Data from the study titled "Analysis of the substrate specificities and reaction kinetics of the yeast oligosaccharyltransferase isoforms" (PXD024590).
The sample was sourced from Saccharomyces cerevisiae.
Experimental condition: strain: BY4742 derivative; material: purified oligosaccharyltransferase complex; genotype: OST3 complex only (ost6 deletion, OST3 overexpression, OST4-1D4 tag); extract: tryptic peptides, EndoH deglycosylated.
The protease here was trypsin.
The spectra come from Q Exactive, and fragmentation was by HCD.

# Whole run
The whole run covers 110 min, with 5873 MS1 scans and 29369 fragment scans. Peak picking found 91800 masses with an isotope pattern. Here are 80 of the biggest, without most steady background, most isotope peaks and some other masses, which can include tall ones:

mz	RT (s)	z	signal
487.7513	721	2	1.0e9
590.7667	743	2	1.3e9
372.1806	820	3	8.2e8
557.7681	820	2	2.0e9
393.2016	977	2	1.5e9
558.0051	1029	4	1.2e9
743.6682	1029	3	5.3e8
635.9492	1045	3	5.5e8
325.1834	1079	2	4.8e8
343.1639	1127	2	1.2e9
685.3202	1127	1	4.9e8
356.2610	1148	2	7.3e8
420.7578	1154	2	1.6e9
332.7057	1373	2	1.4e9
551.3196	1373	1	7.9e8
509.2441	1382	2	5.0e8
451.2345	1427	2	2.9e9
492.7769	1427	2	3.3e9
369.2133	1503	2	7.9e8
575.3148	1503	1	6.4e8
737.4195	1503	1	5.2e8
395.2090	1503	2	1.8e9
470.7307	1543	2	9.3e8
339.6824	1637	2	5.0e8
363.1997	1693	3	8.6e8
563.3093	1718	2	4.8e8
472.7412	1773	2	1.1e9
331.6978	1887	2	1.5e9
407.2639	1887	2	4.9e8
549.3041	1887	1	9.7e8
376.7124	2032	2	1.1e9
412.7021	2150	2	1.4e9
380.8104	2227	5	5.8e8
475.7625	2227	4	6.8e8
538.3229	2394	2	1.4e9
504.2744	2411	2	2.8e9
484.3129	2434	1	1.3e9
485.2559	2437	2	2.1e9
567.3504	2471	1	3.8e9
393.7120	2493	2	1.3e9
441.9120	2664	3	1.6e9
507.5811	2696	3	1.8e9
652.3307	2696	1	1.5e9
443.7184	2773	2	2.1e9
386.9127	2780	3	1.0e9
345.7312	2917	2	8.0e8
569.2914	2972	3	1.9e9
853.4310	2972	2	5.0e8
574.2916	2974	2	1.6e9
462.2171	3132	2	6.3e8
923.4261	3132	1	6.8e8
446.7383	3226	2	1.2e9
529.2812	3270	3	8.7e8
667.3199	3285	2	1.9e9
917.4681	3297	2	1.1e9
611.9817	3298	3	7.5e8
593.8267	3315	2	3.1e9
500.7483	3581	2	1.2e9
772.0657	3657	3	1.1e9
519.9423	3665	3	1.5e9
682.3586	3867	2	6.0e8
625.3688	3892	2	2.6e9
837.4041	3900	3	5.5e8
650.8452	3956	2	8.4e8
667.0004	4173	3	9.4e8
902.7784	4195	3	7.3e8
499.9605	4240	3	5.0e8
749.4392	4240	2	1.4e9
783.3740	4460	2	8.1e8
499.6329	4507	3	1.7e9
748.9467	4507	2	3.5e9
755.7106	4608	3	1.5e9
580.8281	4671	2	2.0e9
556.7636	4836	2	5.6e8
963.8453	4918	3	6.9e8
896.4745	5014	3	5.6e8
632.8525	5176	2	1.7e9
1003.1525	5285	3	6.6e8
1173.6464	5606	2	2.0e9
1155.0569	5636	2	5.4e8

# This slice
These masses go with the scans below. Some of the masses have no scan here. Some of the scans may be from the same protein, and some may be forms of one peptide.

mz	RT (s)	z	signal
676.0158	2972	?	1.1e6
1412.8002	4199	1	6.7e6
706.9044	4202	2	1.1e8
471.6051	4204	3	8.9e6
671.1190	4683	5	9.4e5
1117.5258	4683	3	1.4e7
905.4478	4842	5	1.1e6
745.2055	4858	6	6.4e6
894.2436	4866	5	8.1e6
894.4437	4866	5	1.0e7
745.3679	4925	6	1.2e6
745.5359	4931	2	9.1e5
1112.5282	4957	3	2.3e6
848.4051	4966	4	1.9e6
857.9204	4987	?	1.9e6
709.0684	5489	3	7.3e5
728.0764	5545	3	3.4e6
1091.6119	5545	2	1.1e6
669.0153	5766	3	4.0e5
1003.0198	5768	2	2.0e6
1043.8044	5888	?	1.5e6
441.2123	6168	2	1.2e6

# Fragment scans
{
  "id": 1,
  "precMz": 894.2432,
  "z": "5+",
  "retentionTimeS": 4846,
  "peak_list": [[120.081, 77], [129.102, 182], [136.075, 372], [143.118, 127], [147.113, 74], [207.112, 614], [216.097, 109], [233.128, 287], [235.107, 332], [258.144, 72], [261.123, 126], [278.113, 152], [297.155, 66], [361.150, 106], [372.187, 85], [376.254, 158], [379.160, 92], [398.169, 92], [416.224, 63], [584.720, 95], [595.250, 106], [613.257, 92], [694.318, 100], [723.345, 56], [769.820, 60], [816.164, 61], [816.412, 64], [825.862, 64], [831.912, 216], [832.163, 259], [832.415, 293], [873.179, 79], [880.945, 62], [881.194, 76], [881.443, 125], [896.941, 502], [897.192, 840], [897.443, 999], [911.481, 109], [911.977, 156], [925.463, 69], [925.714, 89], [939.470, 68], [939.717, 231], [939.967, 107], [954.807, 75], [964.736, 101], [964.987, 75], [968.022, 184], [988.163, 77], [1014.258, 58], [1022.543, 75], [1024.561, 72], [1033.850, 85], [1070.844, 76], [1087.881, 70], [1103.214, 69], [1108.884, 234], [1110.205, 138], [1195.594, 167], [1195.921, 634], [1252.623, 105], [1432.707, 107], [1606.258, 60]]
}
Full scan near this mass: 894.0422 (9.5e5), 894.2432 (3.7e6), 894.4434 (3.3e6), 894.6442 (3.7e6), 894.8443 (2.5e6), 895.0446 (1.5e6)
Likeliest peptide: SFYNTVGIPYPEHVGM(ox)SEEQHLLWETNRLPLSAYDTKK as its M+1 isotope
Confidence: 0.90
Peak assignments:
y1	147.113
y3	376.254
y9	1022.543
y15(2+)	911.481
y16(2+)	968.022
y17(2+)	1024.561
y24(3+)	954.807
y28(3+)	1108.884
y30(3+)	1195.594
b2	235.107
b3	398.169
b5	613.257
y1-H2O	129.102
b5-H2O	595.250
b6-H2O	694.318
a2	207.112
int. TVG	258.144
int. YNT-H2O	361.150
int. NTVG	372.187
int. YNT	379.160
int. PYPEHV	723.345
imm F	120.081
imm Y	136.075
y15(2+) iso1	911.977
y30(3+) iso1	1195.921

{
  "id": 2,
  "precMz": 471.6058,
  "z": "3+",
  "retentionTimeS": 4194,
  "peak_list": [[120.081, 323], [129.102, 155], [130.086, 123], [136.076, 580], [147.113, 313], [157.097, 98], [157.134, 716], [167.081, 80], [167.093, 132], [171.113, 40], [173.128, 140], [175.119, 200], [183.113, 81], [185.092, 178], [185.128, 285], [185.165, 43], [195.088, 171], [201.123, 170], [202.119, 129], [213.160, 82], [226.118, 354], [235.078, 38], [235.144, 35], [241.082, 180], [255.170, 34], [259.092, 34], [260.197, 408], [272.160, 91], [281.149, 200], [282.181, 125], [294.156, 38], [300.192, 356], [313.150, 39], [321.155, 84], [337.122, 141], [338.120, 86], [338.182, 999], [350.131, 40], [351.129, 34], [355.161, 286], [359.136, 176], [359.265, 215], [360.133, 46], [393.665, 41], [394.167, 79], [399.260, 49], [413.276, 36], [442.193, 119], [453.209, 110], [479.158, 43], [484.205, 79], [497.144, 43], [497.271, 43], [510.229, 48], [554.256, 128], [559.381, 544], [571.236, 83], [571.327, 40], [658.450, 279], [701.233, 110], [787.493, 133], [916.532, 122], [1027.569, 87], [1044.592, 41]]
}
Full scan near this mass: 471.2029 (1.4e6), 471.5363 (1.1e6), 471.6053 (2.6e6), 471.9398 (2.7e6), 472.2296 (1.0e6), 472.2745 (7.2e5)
Likeliest peptide: AISPQEEVSLVIK
Confidence: 0.99
Peak assignments:
y1	147.113
y2	260.197
y3	359.265
y5	559.381
y6	658.450
y7	787.493
y8	916.532
y9	1044.592
y10(2+)	571.327
b2	185.128
b3	272.160
b5	497.271
y1-H2O	129.102
y1-NH3	130.086
y9-NH3	1027.569
a2	157.134
int. VSL-H2O	282.181
int. VSL	300.192
int. SPQ	313.150
int. PQE	355.161
int. VSLV	399.260
int. SLVI	413.276
int. SPQE	442.193
int. PQEE	484.205

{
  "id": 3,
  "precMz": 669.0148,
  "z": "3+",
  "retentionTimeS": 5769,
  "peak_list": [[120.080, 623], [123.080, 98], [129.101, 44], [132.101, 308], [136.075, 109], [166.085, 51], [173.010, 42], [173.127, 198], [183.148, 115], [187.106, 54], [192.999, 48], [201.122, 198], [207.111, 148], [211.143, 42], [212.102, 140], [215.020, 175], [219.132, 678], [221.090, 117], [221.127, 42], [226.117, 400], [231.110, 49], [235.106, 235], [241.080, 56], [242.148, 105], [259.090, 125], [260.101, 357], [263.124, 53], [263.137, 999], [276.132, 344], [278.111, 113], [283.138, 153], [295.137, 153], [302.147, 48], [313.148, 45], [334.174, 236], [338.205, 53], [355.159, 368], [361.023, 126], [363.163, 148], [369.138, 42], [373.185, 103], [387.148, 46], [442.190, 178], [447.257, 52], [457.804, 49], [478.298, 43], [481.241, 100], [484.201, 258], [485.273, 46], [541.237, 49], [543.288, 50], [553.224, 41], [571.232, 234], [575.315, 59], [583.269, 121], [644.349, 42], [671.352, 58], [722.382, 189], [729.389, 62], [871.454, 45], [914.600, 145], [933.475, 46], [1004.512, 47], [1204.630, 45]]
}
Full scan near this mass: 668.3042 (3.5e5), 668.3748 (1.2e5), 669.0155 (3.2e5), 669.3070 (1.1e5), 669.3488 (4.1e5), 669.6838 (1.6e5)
Likeliest peptide: YGIIQFPNAISPQEEVSL
Confidence: 0.99
Peak assignments:
y1	132.101
y2	219.132
b2	221.090
b3	334.174
b4	447.257
b5	575.315
b6	722.382
b8	933.475
b9	1004.512
b11	1204.630
y2-H2O	201.122
int. PNA	283.138
int. SPQ-H2O	295.137
int. SPQ	313.148
int. PQE	355.159
int. QEE-H2O	369.138
int. QFP	373.185
int. QEE	387.148
int. SPQE	442.190
int. PQEE	484.201
int. PQEEV	583.269
imm F	120.080
imm Y	136.075

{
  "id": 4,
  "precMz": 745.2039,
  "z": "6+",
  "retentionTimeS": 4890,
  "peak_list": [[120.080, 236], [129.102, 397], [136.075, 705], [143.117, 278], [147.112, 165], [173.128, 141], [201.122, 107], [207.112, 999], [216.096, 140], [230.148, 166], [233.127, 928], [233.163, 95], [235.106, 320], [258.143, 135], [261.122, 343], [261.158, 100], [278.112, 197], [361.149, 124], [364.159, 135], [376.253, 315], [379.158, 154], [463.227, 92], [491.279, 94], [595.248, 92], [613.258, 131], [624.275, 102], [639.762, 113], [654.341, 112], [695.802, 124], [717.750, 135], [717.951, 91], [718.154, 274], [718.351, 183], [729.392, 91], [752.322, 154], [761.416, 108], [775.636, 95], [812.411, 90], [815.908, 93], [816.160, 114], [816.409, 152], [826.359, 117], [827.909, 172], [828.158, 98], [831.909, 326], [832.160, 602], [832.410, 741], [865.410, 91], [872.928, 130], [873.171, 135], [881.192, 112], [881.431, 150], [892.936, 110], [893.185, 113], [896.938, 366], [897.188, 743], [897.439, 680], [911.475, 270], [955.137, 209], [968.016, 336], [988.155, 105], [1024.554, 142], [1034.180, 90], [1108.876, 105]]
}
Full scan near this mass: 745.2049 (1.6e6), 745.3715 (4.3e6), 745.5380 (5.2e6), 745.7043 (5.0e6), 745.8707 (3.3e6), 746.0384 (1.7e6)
Likeliest peptide: SFYNTVGIPYPEHVGM(ox)SEEQHLLWETNRLPLSAYDTKK
Confidence: 0.90
Peak assignments:
y1	147.112
y3	376.253
y4	491.279
y5	654.341
y7	812.411
y15(2+)	911.475
y16(2+)	968.016
y17(2+)	1024.554
y28(3+)	1108.876
b2	235.106
b5	613.258
y1-H2O	129.102
b5-H2O	595.248
b7-NH3	752.322
b8-NH3	865.410
a2	207.112
int. TVG	258.143
int. YNT-H2O	361.149
int. PEH	364.159
int. YNT	379.158
int. PEHV	463.227
int. PYPEH	624.275
imm F	120.080
imm Y	136.075

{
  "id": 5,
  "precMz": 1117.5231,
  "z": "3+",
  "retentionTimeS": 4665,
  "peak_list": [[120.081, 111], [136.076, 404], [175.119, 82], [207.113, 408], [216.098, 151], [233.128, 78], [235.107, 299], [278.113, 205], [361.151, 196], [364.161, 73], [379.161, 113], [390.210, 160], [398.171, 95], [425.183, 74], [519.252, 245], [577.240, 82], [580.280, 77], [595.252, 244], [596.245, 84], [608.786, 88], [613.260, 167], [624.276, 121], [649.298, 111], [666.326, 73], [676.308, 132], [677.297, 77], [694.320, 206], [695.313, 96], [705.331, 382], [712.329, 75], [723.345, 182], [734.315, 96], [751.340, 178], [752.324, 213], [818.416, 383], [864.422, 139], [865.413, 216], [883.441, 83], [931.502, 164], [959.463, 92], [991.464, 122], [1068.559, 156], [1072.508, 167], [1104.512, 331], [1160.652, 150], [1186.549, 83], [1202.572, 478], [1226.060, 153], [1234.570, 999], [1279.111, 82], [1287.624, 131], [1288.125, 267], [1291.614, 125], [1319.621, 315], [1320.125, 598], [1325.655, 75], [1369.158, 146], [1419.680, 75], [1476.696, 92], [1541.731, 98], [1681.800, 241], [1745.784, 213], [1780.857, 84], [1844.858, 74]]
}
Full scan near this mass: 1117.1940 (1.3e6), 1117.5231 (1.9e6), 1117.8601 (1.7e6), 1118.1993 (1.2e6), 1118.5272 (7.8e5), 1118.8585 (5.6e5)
Likeliest peptide: SFYNTVGIPYPEHVGM(ox)SEEQHLLWETNR as its M+1 isotope
Confidence: 0.99
Peak assignments:
y1	175.119
y3	390.210
y4	519.252
y5	705.331
y6	818.416
y7	931.502
y8	1068.559
y10	1325.655
y12	1541.731
y14	1745.784
y15	1844.858
y16(2+)	991.464
y18(2+)	1104.512
y20(2+)	1234.570
y22(2+)	1319.621
y23(2+)	1369.158
y24(2+)	1419.680
y25(2+)	1476.696
b2	235.107
b3	398.171
b5	613.260
b6	712.329
y14-CH4SO	1681.800
y15-CH4SO	1780.857
y16-CH4SO(2+)	959.463
y18-CH4SO(2+)	1072.508
y20-CH4SO(2+)	1202.572
y20-NH3(2+)	1226.060
y22-CH4SO(2+)	1287.624
b5-H2O	595.252
b6-H2O	694.320
b7-H2O	751.340
b7-NH3	752.324
b8-H2O	864.422
b8-NH3	865.413
a2	207.113
int. NT	216.098
int. YN	278.113
int. YNT-H2O	361.151
int. PEH	364.161
int. YNT	379.161
int. FYN	425.183
int. PYPEH	624.276
int. PYPEHV	723.345
imm F	120.081
imm Y	136.076
y22-CH4SO(2+) iso1	1288.125
y22(2+) iso1	1320.125

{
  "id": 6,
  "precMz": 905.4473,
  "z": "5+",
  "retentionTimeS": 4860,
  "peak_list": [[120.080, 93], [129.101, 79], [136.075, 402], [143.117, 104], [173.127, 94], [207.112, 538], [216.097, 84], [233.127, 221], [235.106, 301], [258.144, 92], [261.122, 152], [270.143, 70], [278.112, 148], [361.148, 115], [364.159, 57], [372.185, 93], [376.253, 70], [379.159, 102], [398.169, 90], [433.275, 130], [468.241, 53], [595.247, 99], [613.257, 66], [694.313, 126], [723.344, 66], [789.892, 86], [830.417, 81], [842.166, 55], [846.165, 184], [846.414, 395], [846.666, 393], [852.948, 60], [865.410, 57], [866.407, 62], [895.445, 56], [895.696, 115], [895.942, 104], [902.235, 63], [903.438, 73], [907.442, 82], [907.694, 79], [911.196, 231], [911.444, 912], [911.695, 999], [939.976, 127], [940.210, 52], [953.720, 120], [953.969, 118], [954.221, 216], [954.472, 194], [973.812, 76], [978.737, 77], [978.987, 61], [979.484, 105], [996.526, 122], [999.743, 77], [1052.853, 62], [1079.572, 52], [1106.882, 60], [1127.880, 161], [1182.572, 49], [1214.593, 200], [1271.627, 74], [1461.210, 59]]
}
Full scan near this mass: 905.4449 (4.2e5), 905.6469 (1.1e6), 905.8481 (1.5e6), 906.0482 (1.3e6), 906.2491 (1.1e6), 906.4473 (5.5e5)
Likeliest peptide: SFYNTVGIPYPEHVGM(ox)SEEQHLLWETNRLPLSAYDTK(cam)K
Confidence: 0.30
Peak assignments:
y3	433.275
y9	1079.572
y15(2+)	939.976
y16(2+)	996.526
y24(3+)	973.812
y28(3+)	1127.880
y30(3+)	1214.593
b2	235.106
b3	398.169
b5	613.257
b9	979.484
b33(3+)	1271.627
y1-H2O	129.101
b5-H2O	595.247
b6-H2O	694.313
b8-NH3	865.410
a2	207.112
int. TVG	258.144
int. YNT-H2O	361.148
int. PEH	364.159
int. NTVG	372.185
int. YNT	379.159
int. PYPEHV	723.344
imm F	120.080
imm Y	136.075
b8-NH3 iso1	866.407

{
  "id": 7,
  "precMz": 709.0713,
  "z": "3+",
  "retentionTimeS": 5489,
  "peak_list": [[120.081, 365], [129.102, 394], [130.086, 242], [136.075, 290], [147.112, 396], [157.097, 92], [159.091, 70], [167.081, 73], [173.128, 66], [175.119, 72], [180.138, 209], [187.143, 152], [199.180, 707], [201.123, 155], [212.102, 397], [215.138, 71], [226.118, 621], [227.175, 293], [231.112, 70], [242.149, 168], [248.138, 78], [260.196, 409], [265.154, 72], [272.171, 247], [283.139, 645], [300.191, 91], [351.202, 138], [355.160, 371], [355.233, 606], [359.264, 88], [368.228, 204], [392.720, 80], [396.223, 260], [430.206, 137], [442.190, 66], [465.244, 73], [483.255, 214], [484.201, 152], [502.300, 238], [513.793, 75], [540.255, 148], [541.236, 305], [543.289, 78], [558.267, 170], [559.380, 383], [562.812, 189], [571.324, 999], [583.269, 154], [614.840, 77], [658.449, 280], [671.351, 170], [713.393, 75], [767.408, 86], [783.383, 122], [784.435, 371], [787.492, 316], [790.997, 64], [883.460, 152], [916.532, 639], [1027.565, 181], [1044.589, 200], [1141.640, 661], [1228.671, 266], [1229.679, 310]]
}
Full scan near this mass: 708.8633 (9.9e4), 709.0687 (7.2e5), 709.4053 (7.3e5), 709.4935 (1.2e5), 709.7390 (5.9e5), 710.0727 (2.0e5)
Relative to scan 2, this peptide measures about 712.40 Da heavier. The peaks in common include that scan's y2, y3, y5, y6, y7, y8, y9 and y10(2+).
Likeliest peptide: IIQFPNAISPQEEVSLVIK
Confidence: 0.99
Peak assignments:
y1	147.112
y2	260.196
y3	359.264
y3(2+)	180.138
y5	559.380
y6	658.449
y7	787.492
y8	916.532
y9	1044.589
y10	1141.640
y10(2+)	571.324
y11	1228.671
y11(2+)	614.840
b2	227.175
b3	355.233
b4	502.300
b6	713.393
b7	784.435
y1-H2O	129.102
y1-NH3	130.086
y9-NH3	1027.565
y9-H2O(2+)	513.793
y10-NH3(2+)	562.812
b7-NH3	767.408
a2	199.180
int. IS-CO	173.128
int. IS	201.123
int. PN	212.102
int. PQ	226.118
int. IQ	242.149
int. PNA	283.139
int. VSL	300.191
int. PQE	355.160
int. PNAI	396.223
int. FPNA	430.206
int. SPQE	442.190
int. PNAIS	483.255
int. PQEE	484.201
int. PQEEV	583.269
imm F	120.081
y11 iso1	1229.679

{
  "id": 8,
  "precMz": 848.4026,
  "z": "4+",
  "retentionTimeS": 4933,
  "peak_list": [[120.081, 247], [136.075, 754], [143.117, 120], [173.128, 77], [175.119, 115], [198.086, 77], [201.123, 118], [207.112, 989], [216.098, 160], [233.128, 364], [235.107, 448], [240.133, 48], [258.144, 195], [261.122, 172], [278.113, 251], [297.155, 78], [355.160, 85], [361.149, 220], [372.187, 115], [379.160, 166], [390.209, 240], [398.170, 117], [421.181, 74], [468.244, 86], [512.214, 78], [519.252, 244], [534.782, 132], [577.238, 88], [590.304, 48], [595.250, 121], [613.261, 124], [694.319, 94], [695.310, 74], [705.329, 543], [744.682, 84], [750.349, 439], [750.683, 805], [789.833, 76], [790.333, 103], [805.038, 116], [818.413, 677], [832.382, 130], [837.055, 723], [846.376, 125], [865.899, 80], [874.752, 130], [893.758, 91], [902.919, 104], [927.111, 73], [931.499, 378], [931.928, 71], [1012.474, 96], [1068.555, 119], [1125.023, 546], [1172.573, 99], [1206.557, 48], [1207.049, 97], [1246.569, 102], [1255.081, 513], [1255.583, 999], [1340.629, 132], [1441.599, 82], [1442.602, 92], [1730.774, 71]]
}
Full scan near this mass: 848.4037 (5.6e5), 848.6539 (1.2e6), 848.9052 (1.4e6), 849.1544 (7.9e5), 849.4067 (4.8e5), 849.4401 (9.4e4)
Likeliest peptide: SFYNTVGIPYPEH(cam)VGMSEEQHLLWETNR
Confidence: 0.35
Lower-ranked matches: SFYNTVGIPYPEHVGMSEE(cam)QHLLWETNR (0.10); SFYNTVGIPYPEHVGM(cam)SEEQHLLWETNR (0.10); SFYNTVGIPYPEHVGMSE(cam)EQHLLWETNR (0.10)
Peak assignments for the leading candidate:
y1	175.119
y3	390.209
y4	519.252
y5	705.329
y6	818.413
y7	931.499
y8	1068.555
y8(2+)	534.782
y18(2+)	1125.023
y18(3+)	750.349
y19(2+)	1206.557
y20(2+)	1255.081
y20(3+)	837.055
y21(3+)	874.752
y22(3+)	893.758
b2	235.107
b3	398.170
b4	512.214
b5	613.261
y20-NH3(2+)	1246.569
b5-H2O	595.250
b6-H2O	694.319
a2	207.112
int. TV-CO	173.128
int. NT-H2O	198.086
int. TV	201.123
int. NT	216.098
int. PY-CO	233.128
int. TVG-H2O	240.133
int. TVG	258.144
int. PY	261.122
int. YN	278.113
int. YNT-H2O	361.149
int. NTVG	372.187
int. YNT	379.160
int. PEH(cam)	421.181
imm F	120.081
imm Y	136.075
y18(3+) iso1	750.683
y19(2+) iso1	1207.049
y20(2+) iso1	1255.583

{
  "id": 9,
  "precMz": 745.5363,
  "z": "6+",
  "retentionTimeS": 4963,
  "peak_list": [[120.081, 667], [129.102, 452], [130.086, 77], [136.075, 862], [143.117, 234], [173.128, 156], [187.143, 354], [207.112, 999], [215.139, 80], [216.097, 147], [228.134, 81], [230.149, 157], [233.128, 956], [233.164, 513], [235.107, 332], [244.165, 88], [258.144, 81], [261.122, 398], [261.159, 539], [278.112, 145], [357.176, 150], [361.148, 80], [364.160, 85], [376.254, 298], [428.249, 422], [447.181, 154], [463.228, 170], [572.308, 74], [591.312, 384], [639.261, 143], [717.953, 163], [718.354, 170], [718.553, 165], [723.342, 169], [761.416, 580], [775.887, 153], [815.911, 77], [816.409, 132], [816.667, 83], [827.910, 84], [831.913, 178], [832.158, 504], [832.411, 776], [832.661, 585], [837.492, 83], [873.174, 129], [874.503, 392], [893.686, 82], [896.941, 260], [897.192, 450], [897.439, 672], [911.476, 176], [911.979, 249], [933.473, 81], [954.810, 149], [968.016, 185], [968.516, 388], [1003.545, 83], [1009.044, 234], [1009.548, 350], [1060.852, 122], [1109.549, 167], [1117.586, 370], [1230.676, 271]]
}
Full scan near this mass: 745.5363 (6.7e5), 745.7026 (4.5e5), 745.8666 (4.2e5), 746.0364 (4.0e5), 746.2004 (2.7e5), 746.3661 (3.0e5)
Likeliest peptide: SFYNTVGIPYPEHVGM(ox)SEEQHLLWETNRLPLSAYDTKK as its M+2 isotope
Confidence: 0.45
Lower-ranked matches: SFYN(deam)TVGIPYPEHVGM(ox)SEEQHLLWETNRLPLSAYDTKK as its M+1 isotope (0.10)
Peak assignments for the leading candidate:
y3	376.254
y15(2+)	911.476
y16(2+)	968.016
y24(3+)	954.810
b2	235.107
y1-H2O	129.102
y1-NH3	130.086
a2	207.112
int. TVG	258.144
int. PEH	364.160
int. PEHV	463.228
int. PYPEHV	723.342
imm F	120.081
imm Y	136.075
y15(2+) iso1	911.979
y16(2+) iso1	968.516

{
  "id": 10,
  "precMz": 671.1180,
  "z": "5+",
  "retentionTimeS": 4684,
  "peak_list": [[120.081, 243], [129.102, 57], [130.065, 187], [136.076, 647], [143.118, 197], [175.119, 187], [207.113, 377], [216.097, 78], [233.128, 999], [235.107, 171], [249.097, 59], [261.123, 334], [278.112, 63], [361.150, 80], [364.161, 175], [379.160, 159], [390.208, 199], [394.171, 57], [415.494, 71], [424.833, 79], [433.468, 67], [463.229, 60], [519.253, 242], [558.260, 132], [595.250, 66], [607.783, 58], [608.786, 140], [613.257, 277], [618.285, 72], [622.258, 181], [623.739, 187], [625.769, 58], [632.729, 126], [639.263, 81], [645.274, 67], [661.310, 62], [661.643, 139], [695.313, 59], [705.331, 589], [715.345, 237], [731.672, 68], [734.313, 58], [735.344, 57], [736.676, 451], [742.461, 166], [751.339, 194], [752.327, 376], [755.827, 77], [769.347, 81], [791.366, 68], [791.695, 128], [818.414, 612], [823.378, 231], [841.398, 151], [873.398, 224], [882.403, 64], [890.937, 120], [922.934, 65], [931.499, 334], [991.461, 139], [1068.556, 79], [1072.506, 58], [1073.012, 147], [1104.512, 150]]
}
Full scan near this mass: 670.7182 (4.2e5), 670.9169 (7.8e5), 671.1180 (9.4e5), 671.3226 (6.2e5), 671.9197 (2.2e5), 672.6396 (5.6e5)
Likeliest peptide: SFYNTVGIPYPEHVGM(ox)SEEQHLLWETNR as its M+2 isotope
Confidence: 0.99
Peak assignments:
y1	175.119
y3	390.208
y4	519.253
y5	705.331
y6	818.414
y7	931.499
y8	1068.556
y14(2+)	873.398
y15(2+)	922.934
y16(2+)	991.461
y16(3+)	661.310
y18(2+)	1104.512
y18(3+)	736.676
y20(3+)	823.378
b2	235.107
b5	613.257
b7	769.347
y14-CH4SO(2+)	841.398
y15-CH4SO(2+)	890.937
y18-CH4SO(2+)	1072.506
b5-H2O	595.250
b7-H2O	751.339
b7-NH3	752.327
a2	207.113
int. NT	216.097
int. PY-CO	233.128
int. PY	261.123
int. YN	278.112
int. YNT-H2O	361.150
int. PEH	364.161
int. YNT	379.160
int. PEHV	463.229
imm F	120.081
imm Y	136.076
y16(3+) iso1	661.643
y18-CH4SO(2+) iso1	1073.012

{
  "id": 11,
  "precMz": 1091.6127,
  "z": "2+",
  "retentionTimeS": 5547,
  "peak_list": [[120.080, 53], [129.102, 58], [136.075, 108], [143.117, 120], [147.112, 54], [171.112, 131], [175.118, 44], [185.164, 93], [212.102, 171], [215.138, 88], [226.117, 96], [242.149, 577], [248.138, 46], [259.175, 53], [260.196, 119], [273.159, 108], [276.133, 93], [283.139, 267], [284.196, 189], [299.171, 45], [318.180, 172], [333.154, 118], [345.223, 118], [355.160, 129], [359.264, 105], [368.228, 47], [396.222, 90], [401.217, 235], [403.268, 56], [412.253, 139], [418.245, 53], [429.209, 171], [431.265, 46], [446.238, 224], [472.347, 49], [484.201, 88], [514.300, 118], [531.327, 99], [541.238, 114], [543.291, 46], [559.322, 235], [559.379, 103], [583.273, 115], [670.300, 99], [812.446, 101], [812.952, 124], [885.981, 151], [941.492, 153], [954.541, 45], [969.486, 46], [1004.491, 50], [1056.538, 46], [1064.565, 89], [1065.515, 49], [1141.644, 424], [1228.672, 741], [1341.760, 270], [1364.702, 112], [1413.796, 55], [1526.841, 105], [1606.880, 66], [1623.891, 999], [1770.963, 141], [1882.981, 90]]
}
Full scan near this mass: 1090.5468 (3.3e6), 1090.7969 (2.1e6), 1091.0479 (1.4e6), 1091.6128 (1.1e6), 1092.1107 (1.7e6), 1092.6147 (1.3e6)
Compared with scan 7, the neutral mass is about 57.02 Da heavier. The peaks in common include that scan's y1, y2, y3, y5, y10 and y11. Shifted by that mass: scan 7's b2 to 284.196 (b3 here), b3 to 412.253 (b4 here), b4 to 559.322 (b5 here).
Likeliest peptide: GIIQFPNAISPQEEVSLVIK
Confidence: 0.99
Peak assignments:
y1	147.112
y2	260.196
y3	359.264
y4	472.347
y5	559.379
y10	1141.644
y11	1228.672
y12	1341.760
y14	1526.841
y15	1623.891
y15(2+)	812.446
y16	1770.963
y16(2+)	885.981
b2	171.112
b3	284.196
b4	412.253
b5	559.322
b9	954.541
y1-H2O	129.102
y17-NH3(2+)	941.492
a2	143.117
a5	531.327
int. PN	212.102
int. PQ	226.117
int. IQ	242.149
int. QF-CO	248.138
int. QF	276.133
int. PNA	283.139
int. NAI	299.171
int. PQE	355.160
int. PNAI	396.222
int. PQEE	484.201
int. PQEEV	583.273
int. PQEEVS	670.300
imm F	120.080
y15(2+) iso1	812.952

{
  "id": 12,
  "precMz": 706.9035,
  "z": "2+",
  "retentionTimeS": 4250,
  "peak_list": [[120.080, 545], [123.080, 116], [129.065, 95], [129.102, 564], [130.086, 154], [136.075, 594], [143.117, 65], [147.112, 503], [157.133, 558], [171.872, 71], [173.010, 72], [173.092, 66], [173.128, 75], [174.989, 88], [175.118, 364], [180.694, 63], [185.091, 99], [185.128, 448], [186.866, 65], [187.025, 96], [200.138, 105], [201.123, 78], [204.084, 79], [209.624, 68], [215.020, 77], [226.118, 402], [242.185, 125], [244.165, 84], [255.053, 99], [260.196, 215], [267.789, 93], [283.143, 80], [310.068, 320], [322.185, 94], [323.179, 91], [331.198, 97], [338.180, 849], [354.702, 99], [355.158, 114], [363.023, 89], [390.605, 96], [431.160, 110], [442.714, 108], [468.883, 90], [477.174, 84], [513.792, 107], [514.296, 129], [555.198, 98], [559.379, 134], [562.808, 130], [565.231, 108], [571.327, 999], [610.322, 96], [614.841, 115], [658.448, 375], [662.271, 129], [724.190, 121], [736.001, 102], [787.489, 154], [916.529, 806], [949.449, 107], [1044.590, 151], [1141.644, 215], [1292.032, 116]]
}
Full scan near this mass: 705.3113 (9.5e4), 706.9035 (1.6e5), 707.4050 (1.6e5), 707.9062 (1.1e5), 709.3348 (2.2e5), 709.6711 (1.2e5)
Same neutral mass as scan 2, in a different charge state. The peaks in common include that scan's y1, y2, y5, y6, y7, y8, y9 and y10(2+).
Likeliest peptide: AISPQEEVSLVIK
Confidence: 0.99
Peak assignments:
y1	147.112
y2	260.196
y5	559.379
y6	658.448
y7	787.489
y8	916.529
y9	1044.590
y10	1141.644
y10(2+)	571.327
y11(2+)	614.841
b2	185.128
y1-H2O	129.102
y1-NH3	130.086
y2-H2O	242.185
y9-H2O(2+)	513.792
y10-NH3(2+)	562.808
a2	157.133
a3	244.165
int. IS-CO	173.128
int. SP	185.091
int. IS	201.123
int. PQ	226.118
int. PQE	355.158
y9-H2O(2+) iso1	514.296

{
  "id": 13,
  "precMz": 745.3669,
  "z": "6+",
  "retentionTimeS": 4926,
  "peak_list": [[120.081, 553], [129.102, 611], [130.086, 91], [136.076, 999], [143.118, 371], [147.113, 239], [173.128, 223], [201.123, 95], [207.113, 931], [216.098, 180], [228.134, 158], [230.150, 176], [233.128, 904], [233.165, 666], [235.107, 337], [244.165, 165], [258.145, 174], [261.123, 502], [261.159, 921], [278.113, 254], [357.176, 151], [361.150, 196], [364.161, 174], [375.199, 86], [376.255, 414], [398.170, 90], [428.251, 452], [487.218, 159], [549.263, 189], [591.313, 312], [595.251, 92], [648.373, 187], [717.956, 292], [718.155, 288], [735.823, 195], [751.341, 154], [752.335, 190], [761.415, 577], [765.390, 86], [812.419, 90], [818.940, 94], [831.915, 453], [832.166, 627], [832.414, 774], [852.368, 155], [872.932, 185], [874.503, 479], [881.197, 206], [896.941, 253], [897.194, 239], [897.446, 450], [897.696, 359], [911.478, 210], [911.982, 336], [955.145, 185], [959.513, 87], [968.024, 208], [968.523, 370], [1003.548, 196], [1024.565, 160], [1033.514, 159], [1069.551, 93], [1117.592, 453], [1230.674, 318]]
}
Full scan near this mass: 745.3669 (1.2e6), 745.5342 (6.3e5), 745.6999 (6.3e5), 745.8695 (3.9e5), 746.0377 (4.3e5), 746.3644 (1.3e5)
Likeliest peptide: SFYNTVGIPYPEHVGM(ox)SEEQ(deam)HLLWETNRLPLSAYDTKK
Confidence: 0.20
Lower-ranked matches: SFYNTVGIPYPEHVGM(ox)SEEQHLLWETNRLPLSAYDTKK as its M+1 isotope (0.15); SFYNTVGIPYPEHVGM(ox)SEEQHLLWETN(deam)RLPLSAYDTKK (0.05)
Peak assignments for the leading candidate:
y1	147.113
y3	376.255
y7	812.419
y15(2+)	911.478
y16(2+)	968.024
y17(2+)	1024.565
y24(3+)	955.145
b2	235.107
b3	398.170
y1-H2O	129.102
y1-NH3	130.086
y16-NH3(2+)	959.513
b5-H2O	595.251
b7-H2O	751.341
b7-NH3	752.335
a2	207.113
int. TVG	258.145
int. PEH	364.161
int. PYPE	487.218
imm F	120.081
imm Y	136.076
y15(2+) iso1	911.982
y16(2+) iso1	968.523

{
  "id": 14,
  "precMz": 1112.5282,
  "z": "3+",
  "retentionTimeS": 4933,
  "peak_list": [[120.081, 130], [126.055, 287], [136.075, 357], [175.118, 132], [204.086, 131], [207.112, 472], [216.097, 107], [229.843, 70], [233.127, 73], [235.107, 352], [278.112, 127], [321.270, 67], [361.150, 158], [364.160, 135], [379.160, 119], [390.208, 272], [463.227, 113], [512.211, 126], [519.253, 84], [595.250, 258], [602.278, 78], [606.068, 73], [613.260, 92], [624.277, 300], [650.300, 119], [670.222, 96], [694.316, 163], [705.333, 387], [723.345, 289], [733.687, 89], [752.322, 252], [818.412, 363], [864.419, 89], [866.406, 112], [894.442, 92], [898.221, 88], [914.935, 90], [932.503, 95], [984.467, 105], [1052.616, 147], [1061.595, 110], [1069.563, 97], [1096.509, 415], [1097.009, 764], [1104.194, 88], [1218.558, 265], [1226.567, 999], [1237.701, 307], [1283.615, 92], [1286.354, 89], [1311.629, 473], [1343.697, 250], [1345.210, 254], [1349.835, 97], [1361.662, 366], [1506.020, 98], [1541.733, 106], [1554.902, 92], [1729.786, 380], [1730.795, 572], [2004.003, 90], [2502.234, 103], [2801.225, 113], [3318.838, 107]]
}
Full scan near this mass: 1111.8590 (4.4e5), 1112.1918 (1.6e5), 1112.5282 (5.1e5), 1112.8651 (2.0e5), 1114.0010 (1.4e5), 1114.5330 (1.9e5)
Likeliest peptide: SFYNTVGIPYPEHVGMSEEQHLLWETNR as its M+2 isotope
Confidence: 0.99
Peak assignments:
y1	175.118
y3	390.208
y4	519.253
y5	705.333
y6	818.412
y12	1541.733
y14	1729.786
y15(2+)	914.935
y18(2+)	1096.509
y20(2+)	1226.567
y22(2+)	1311.629
b2	235.107
b4	512.211
b5	613.260
b5-H2O	595.250
b6-H2O	694.316
b7-NH3	752.322
b8-H2O	864.419
a2	207.112
int. NT	216.097
int. YN	278.112
int. YNT-H2O	361.150
int. PEH	364.160
int. YNT	379.160
int. PEHV	463.227
int. PYPEH	624.277
int. PYPEHV	723.345
imm F	120.081
imm Y	136.075
y18(2+) iso1	1097.009
y14 iso1	1730.795

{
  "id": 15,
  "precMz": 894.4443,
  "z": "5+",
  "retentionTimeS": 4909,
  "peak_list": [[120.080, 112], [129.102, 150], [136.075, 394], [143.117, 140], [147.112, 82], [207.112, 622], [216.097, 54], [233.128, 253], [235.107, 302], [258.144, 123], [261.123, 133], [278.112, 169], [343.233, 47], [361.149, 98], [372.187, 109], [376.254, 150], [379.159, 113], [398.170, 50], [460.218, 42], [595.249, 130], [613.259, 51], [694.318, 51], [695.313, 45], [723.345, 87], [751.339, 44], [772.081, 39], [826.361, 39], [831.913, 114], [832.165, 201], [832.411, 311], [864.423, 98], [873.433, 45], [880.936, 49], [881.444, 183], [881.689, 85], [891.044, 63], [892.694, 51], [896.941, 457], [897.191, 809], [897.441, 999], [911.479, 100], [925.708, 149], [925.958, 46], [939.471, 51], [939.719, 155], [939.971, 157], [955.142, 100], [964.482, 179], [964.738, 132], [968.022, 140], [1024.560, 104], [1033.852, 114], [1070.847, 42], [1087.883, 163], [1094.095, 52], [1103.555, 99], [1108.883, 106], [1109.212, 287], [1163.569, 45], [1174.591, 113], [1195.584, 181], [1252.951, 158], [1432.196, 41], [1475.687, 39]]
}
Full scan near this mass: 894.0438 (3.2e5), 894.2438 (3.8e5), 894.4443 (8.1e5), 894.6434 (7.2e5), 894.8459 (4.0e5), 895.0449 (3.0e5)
Likeliest peptide: SFYNTVGIPYPEHVGM(ox)SEEQHLLWETNRLPLSAYDTKK as its M+2 isotope
Confidence: 0.85
Lower-ranked matches: SFYNTVGIPYPEHVGM(ox)SEEQ(deam)HLLWETNRLPLSAYDTKK as its M+1 isotope (0.05)
Peak assignments for the leading candidate:
y1	147.112
y3	376.254
y15(2+)	911.479
y16(2+)	968.022
y17(2+)	1024.560
y28(3+)	1108.883
y30(3+)	1195.584
b2	235.107
b3	398.170
b5	613.259
y1-H2O	129.102
b5-H2O	595.249
b6-H2O	694.318
b7-H2O	751.339
b8-H2O	864.423
a2	207.112
int. TVG	258.144
int. YNT-H2O	361.149
int. NTVG	372.187
int. YNT	379.159
int. PYPEHV	723.345
imm F	120.080
imm Y	136.075
y28(3+) iso1	1109.212

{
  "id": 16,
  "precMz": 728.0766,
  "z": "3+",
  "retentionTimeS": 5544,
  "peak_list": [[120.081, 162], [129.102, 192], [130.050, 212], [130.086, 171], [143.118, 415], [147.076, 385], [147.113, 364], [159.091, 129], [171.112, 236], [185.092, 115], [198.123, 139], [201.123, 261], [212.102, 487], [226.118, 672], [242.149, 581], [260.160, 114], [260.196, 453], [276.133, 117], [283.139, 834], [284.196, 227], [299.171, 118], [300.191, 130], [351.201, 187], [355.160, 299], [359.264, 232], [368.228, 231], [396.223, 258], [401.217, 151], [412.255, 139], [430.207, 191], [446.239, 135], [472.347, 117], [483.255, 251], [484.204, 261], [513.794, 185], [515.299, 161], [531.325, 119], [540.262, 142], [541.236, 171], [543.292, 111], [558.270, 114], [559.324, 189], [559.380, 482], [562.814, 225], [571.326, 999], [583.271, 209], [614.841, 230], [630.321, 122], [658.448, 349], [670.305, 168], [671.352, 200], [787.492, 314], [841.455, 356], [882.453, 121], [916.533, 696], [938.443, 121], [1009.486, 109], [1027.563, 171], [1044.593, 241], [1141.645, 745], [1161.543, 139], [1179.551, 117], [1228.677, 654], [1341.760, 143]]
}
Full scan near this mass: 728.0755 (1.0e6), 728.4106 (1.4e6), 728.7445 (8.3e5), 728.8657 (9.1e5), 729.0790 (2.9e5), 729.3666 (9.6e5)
Same neutral mass as scan 11, in a different charge state and at about the same time. The peaks in common include scan 11's y1, y2, y3, y4, y5, y10, y11 and y12.
Likeliest peptide: GIIQFPNAISPQEEVSLVIK
Confidence: 0.99
Peak assignments:
y1	147.113
y2	260.196
y3	359.264
y4	472.347
y5	559.380
y6	658.448
y7	787.492
y8	916.533
y9	1044.593
y10	1141.645
y10(2+)	571.326
y11	1228.677
y11(2+)	614.841
y12	1341.760
b2	171.112
b3	284.196
b4	412.255
b5	559.324
b8	841.455
y1-H2O	129.102
y1-NH3	130.086
y9-NH3	1027.563
y9-H2O(2+)	513.794
y10-NH3(2+)	562.814
a2	143.118
a5	531.325
int. SP	185.092
int. PQ-CO	198.123
int. IS	201.123
int. PN	212.102
int. PQ	226.118
int. IQ	242.149
int. QF	276.133
int. PNA	283.139
int. NAI	299.171
int. VSL	300.191
int. PQE	355.160
int. PNAI	396.223
int. FPNA	430.207
int. PNAIS	483.255
int. PQEE	484.204
int. PQEEV	583.271
int. PQEEVS	670.305
imm F	120.081

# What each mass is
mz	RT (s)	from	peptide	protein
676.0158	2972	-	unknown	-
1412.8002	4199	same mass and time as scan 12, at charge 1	AISPQEEVSLVIK	OST1
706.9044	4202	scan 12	AISPQEEVSLVIK	OST1
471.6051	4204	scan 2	AISPQEEVSLVIK	OST1
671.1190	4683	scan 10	SFYNTVGIPYPEHVGM(ox)SEEQHLLWETNR as its M+2 isotope	OST1
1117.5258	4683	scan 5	SFYNTVGIPYPEHVGM(ox)SEEQHLLWETNR as its M+1 isotope	OST1
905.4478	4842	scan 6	SFYNTVGIPYPEHVGM(ox)SEEQHLLWETNRLPLSAYDTK(cam)K (only a guess)	OST1, if the peptide is right
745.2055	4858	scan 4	SFYNTVGIPYPEHVGM(ox)SEEQHLLWETNRLPLSAYDTKK	OST1
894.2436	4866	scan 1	SFYNTVGIPYPEHVGM(ox)SEEQHLLWETNRLPLSAYDTKK as its M+1 isotope	OST1
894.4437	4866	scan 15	SFYNTVGIPYPEHVGM(ox)SEEQHLLWETNRLPLSAYDTKK as its M+2 isotope	OST1
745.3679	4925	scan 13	SFYNTVGIPYPEHVGM(ox)SEEQ(deam)HLLWETNRLPLSAYDTKK (only a guess)	OST1, if the peptide is right
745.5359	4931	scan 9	SFYNTVGIPYPEHVGM(ox)SEEQHLLWETNRLPLSAYDTKK as its M+2 isotope (only a guess)	OST1, if the peptide is right
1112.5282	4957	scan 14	SFYNTVGIPYPEHVGMSEEQHLLWETNR as its M+2 isotope	OST1
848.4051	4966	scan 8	SFYNTVGIPYPEH(cam)VGMSEEQHLLWETNR (only a guess)	OST1, if the peptide is right
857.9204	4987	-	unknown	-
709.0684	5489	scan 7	IIQFPNAISPQEEVSLVIK	OST1
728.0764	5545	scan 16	GIIQFPNAISPQEEVSLVIK	OST1
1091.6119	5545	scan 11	GIIQFPNAISPQEEVSLVIK	OST1
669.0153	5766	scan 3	YGIIQFPNAISPQEEVSL	OST1
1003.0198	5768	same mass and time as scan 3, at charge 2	YGIIQFPNAISPQEEVSL	OST1
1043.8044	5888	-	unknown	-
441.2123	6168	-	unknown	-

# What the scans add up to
- Scans 1, 2, 3, 4, 5, 7, 10, 11, 12, 14, 15 and 16: 6 peptides of Dolichyl-diphosphooligosaccharide--protein glycosyltransferase subunit 1 (OST1, P41543). These scans cover residues 114-172 of its 476 residues. Scans 6, 8, 9 and 13 may belong here too.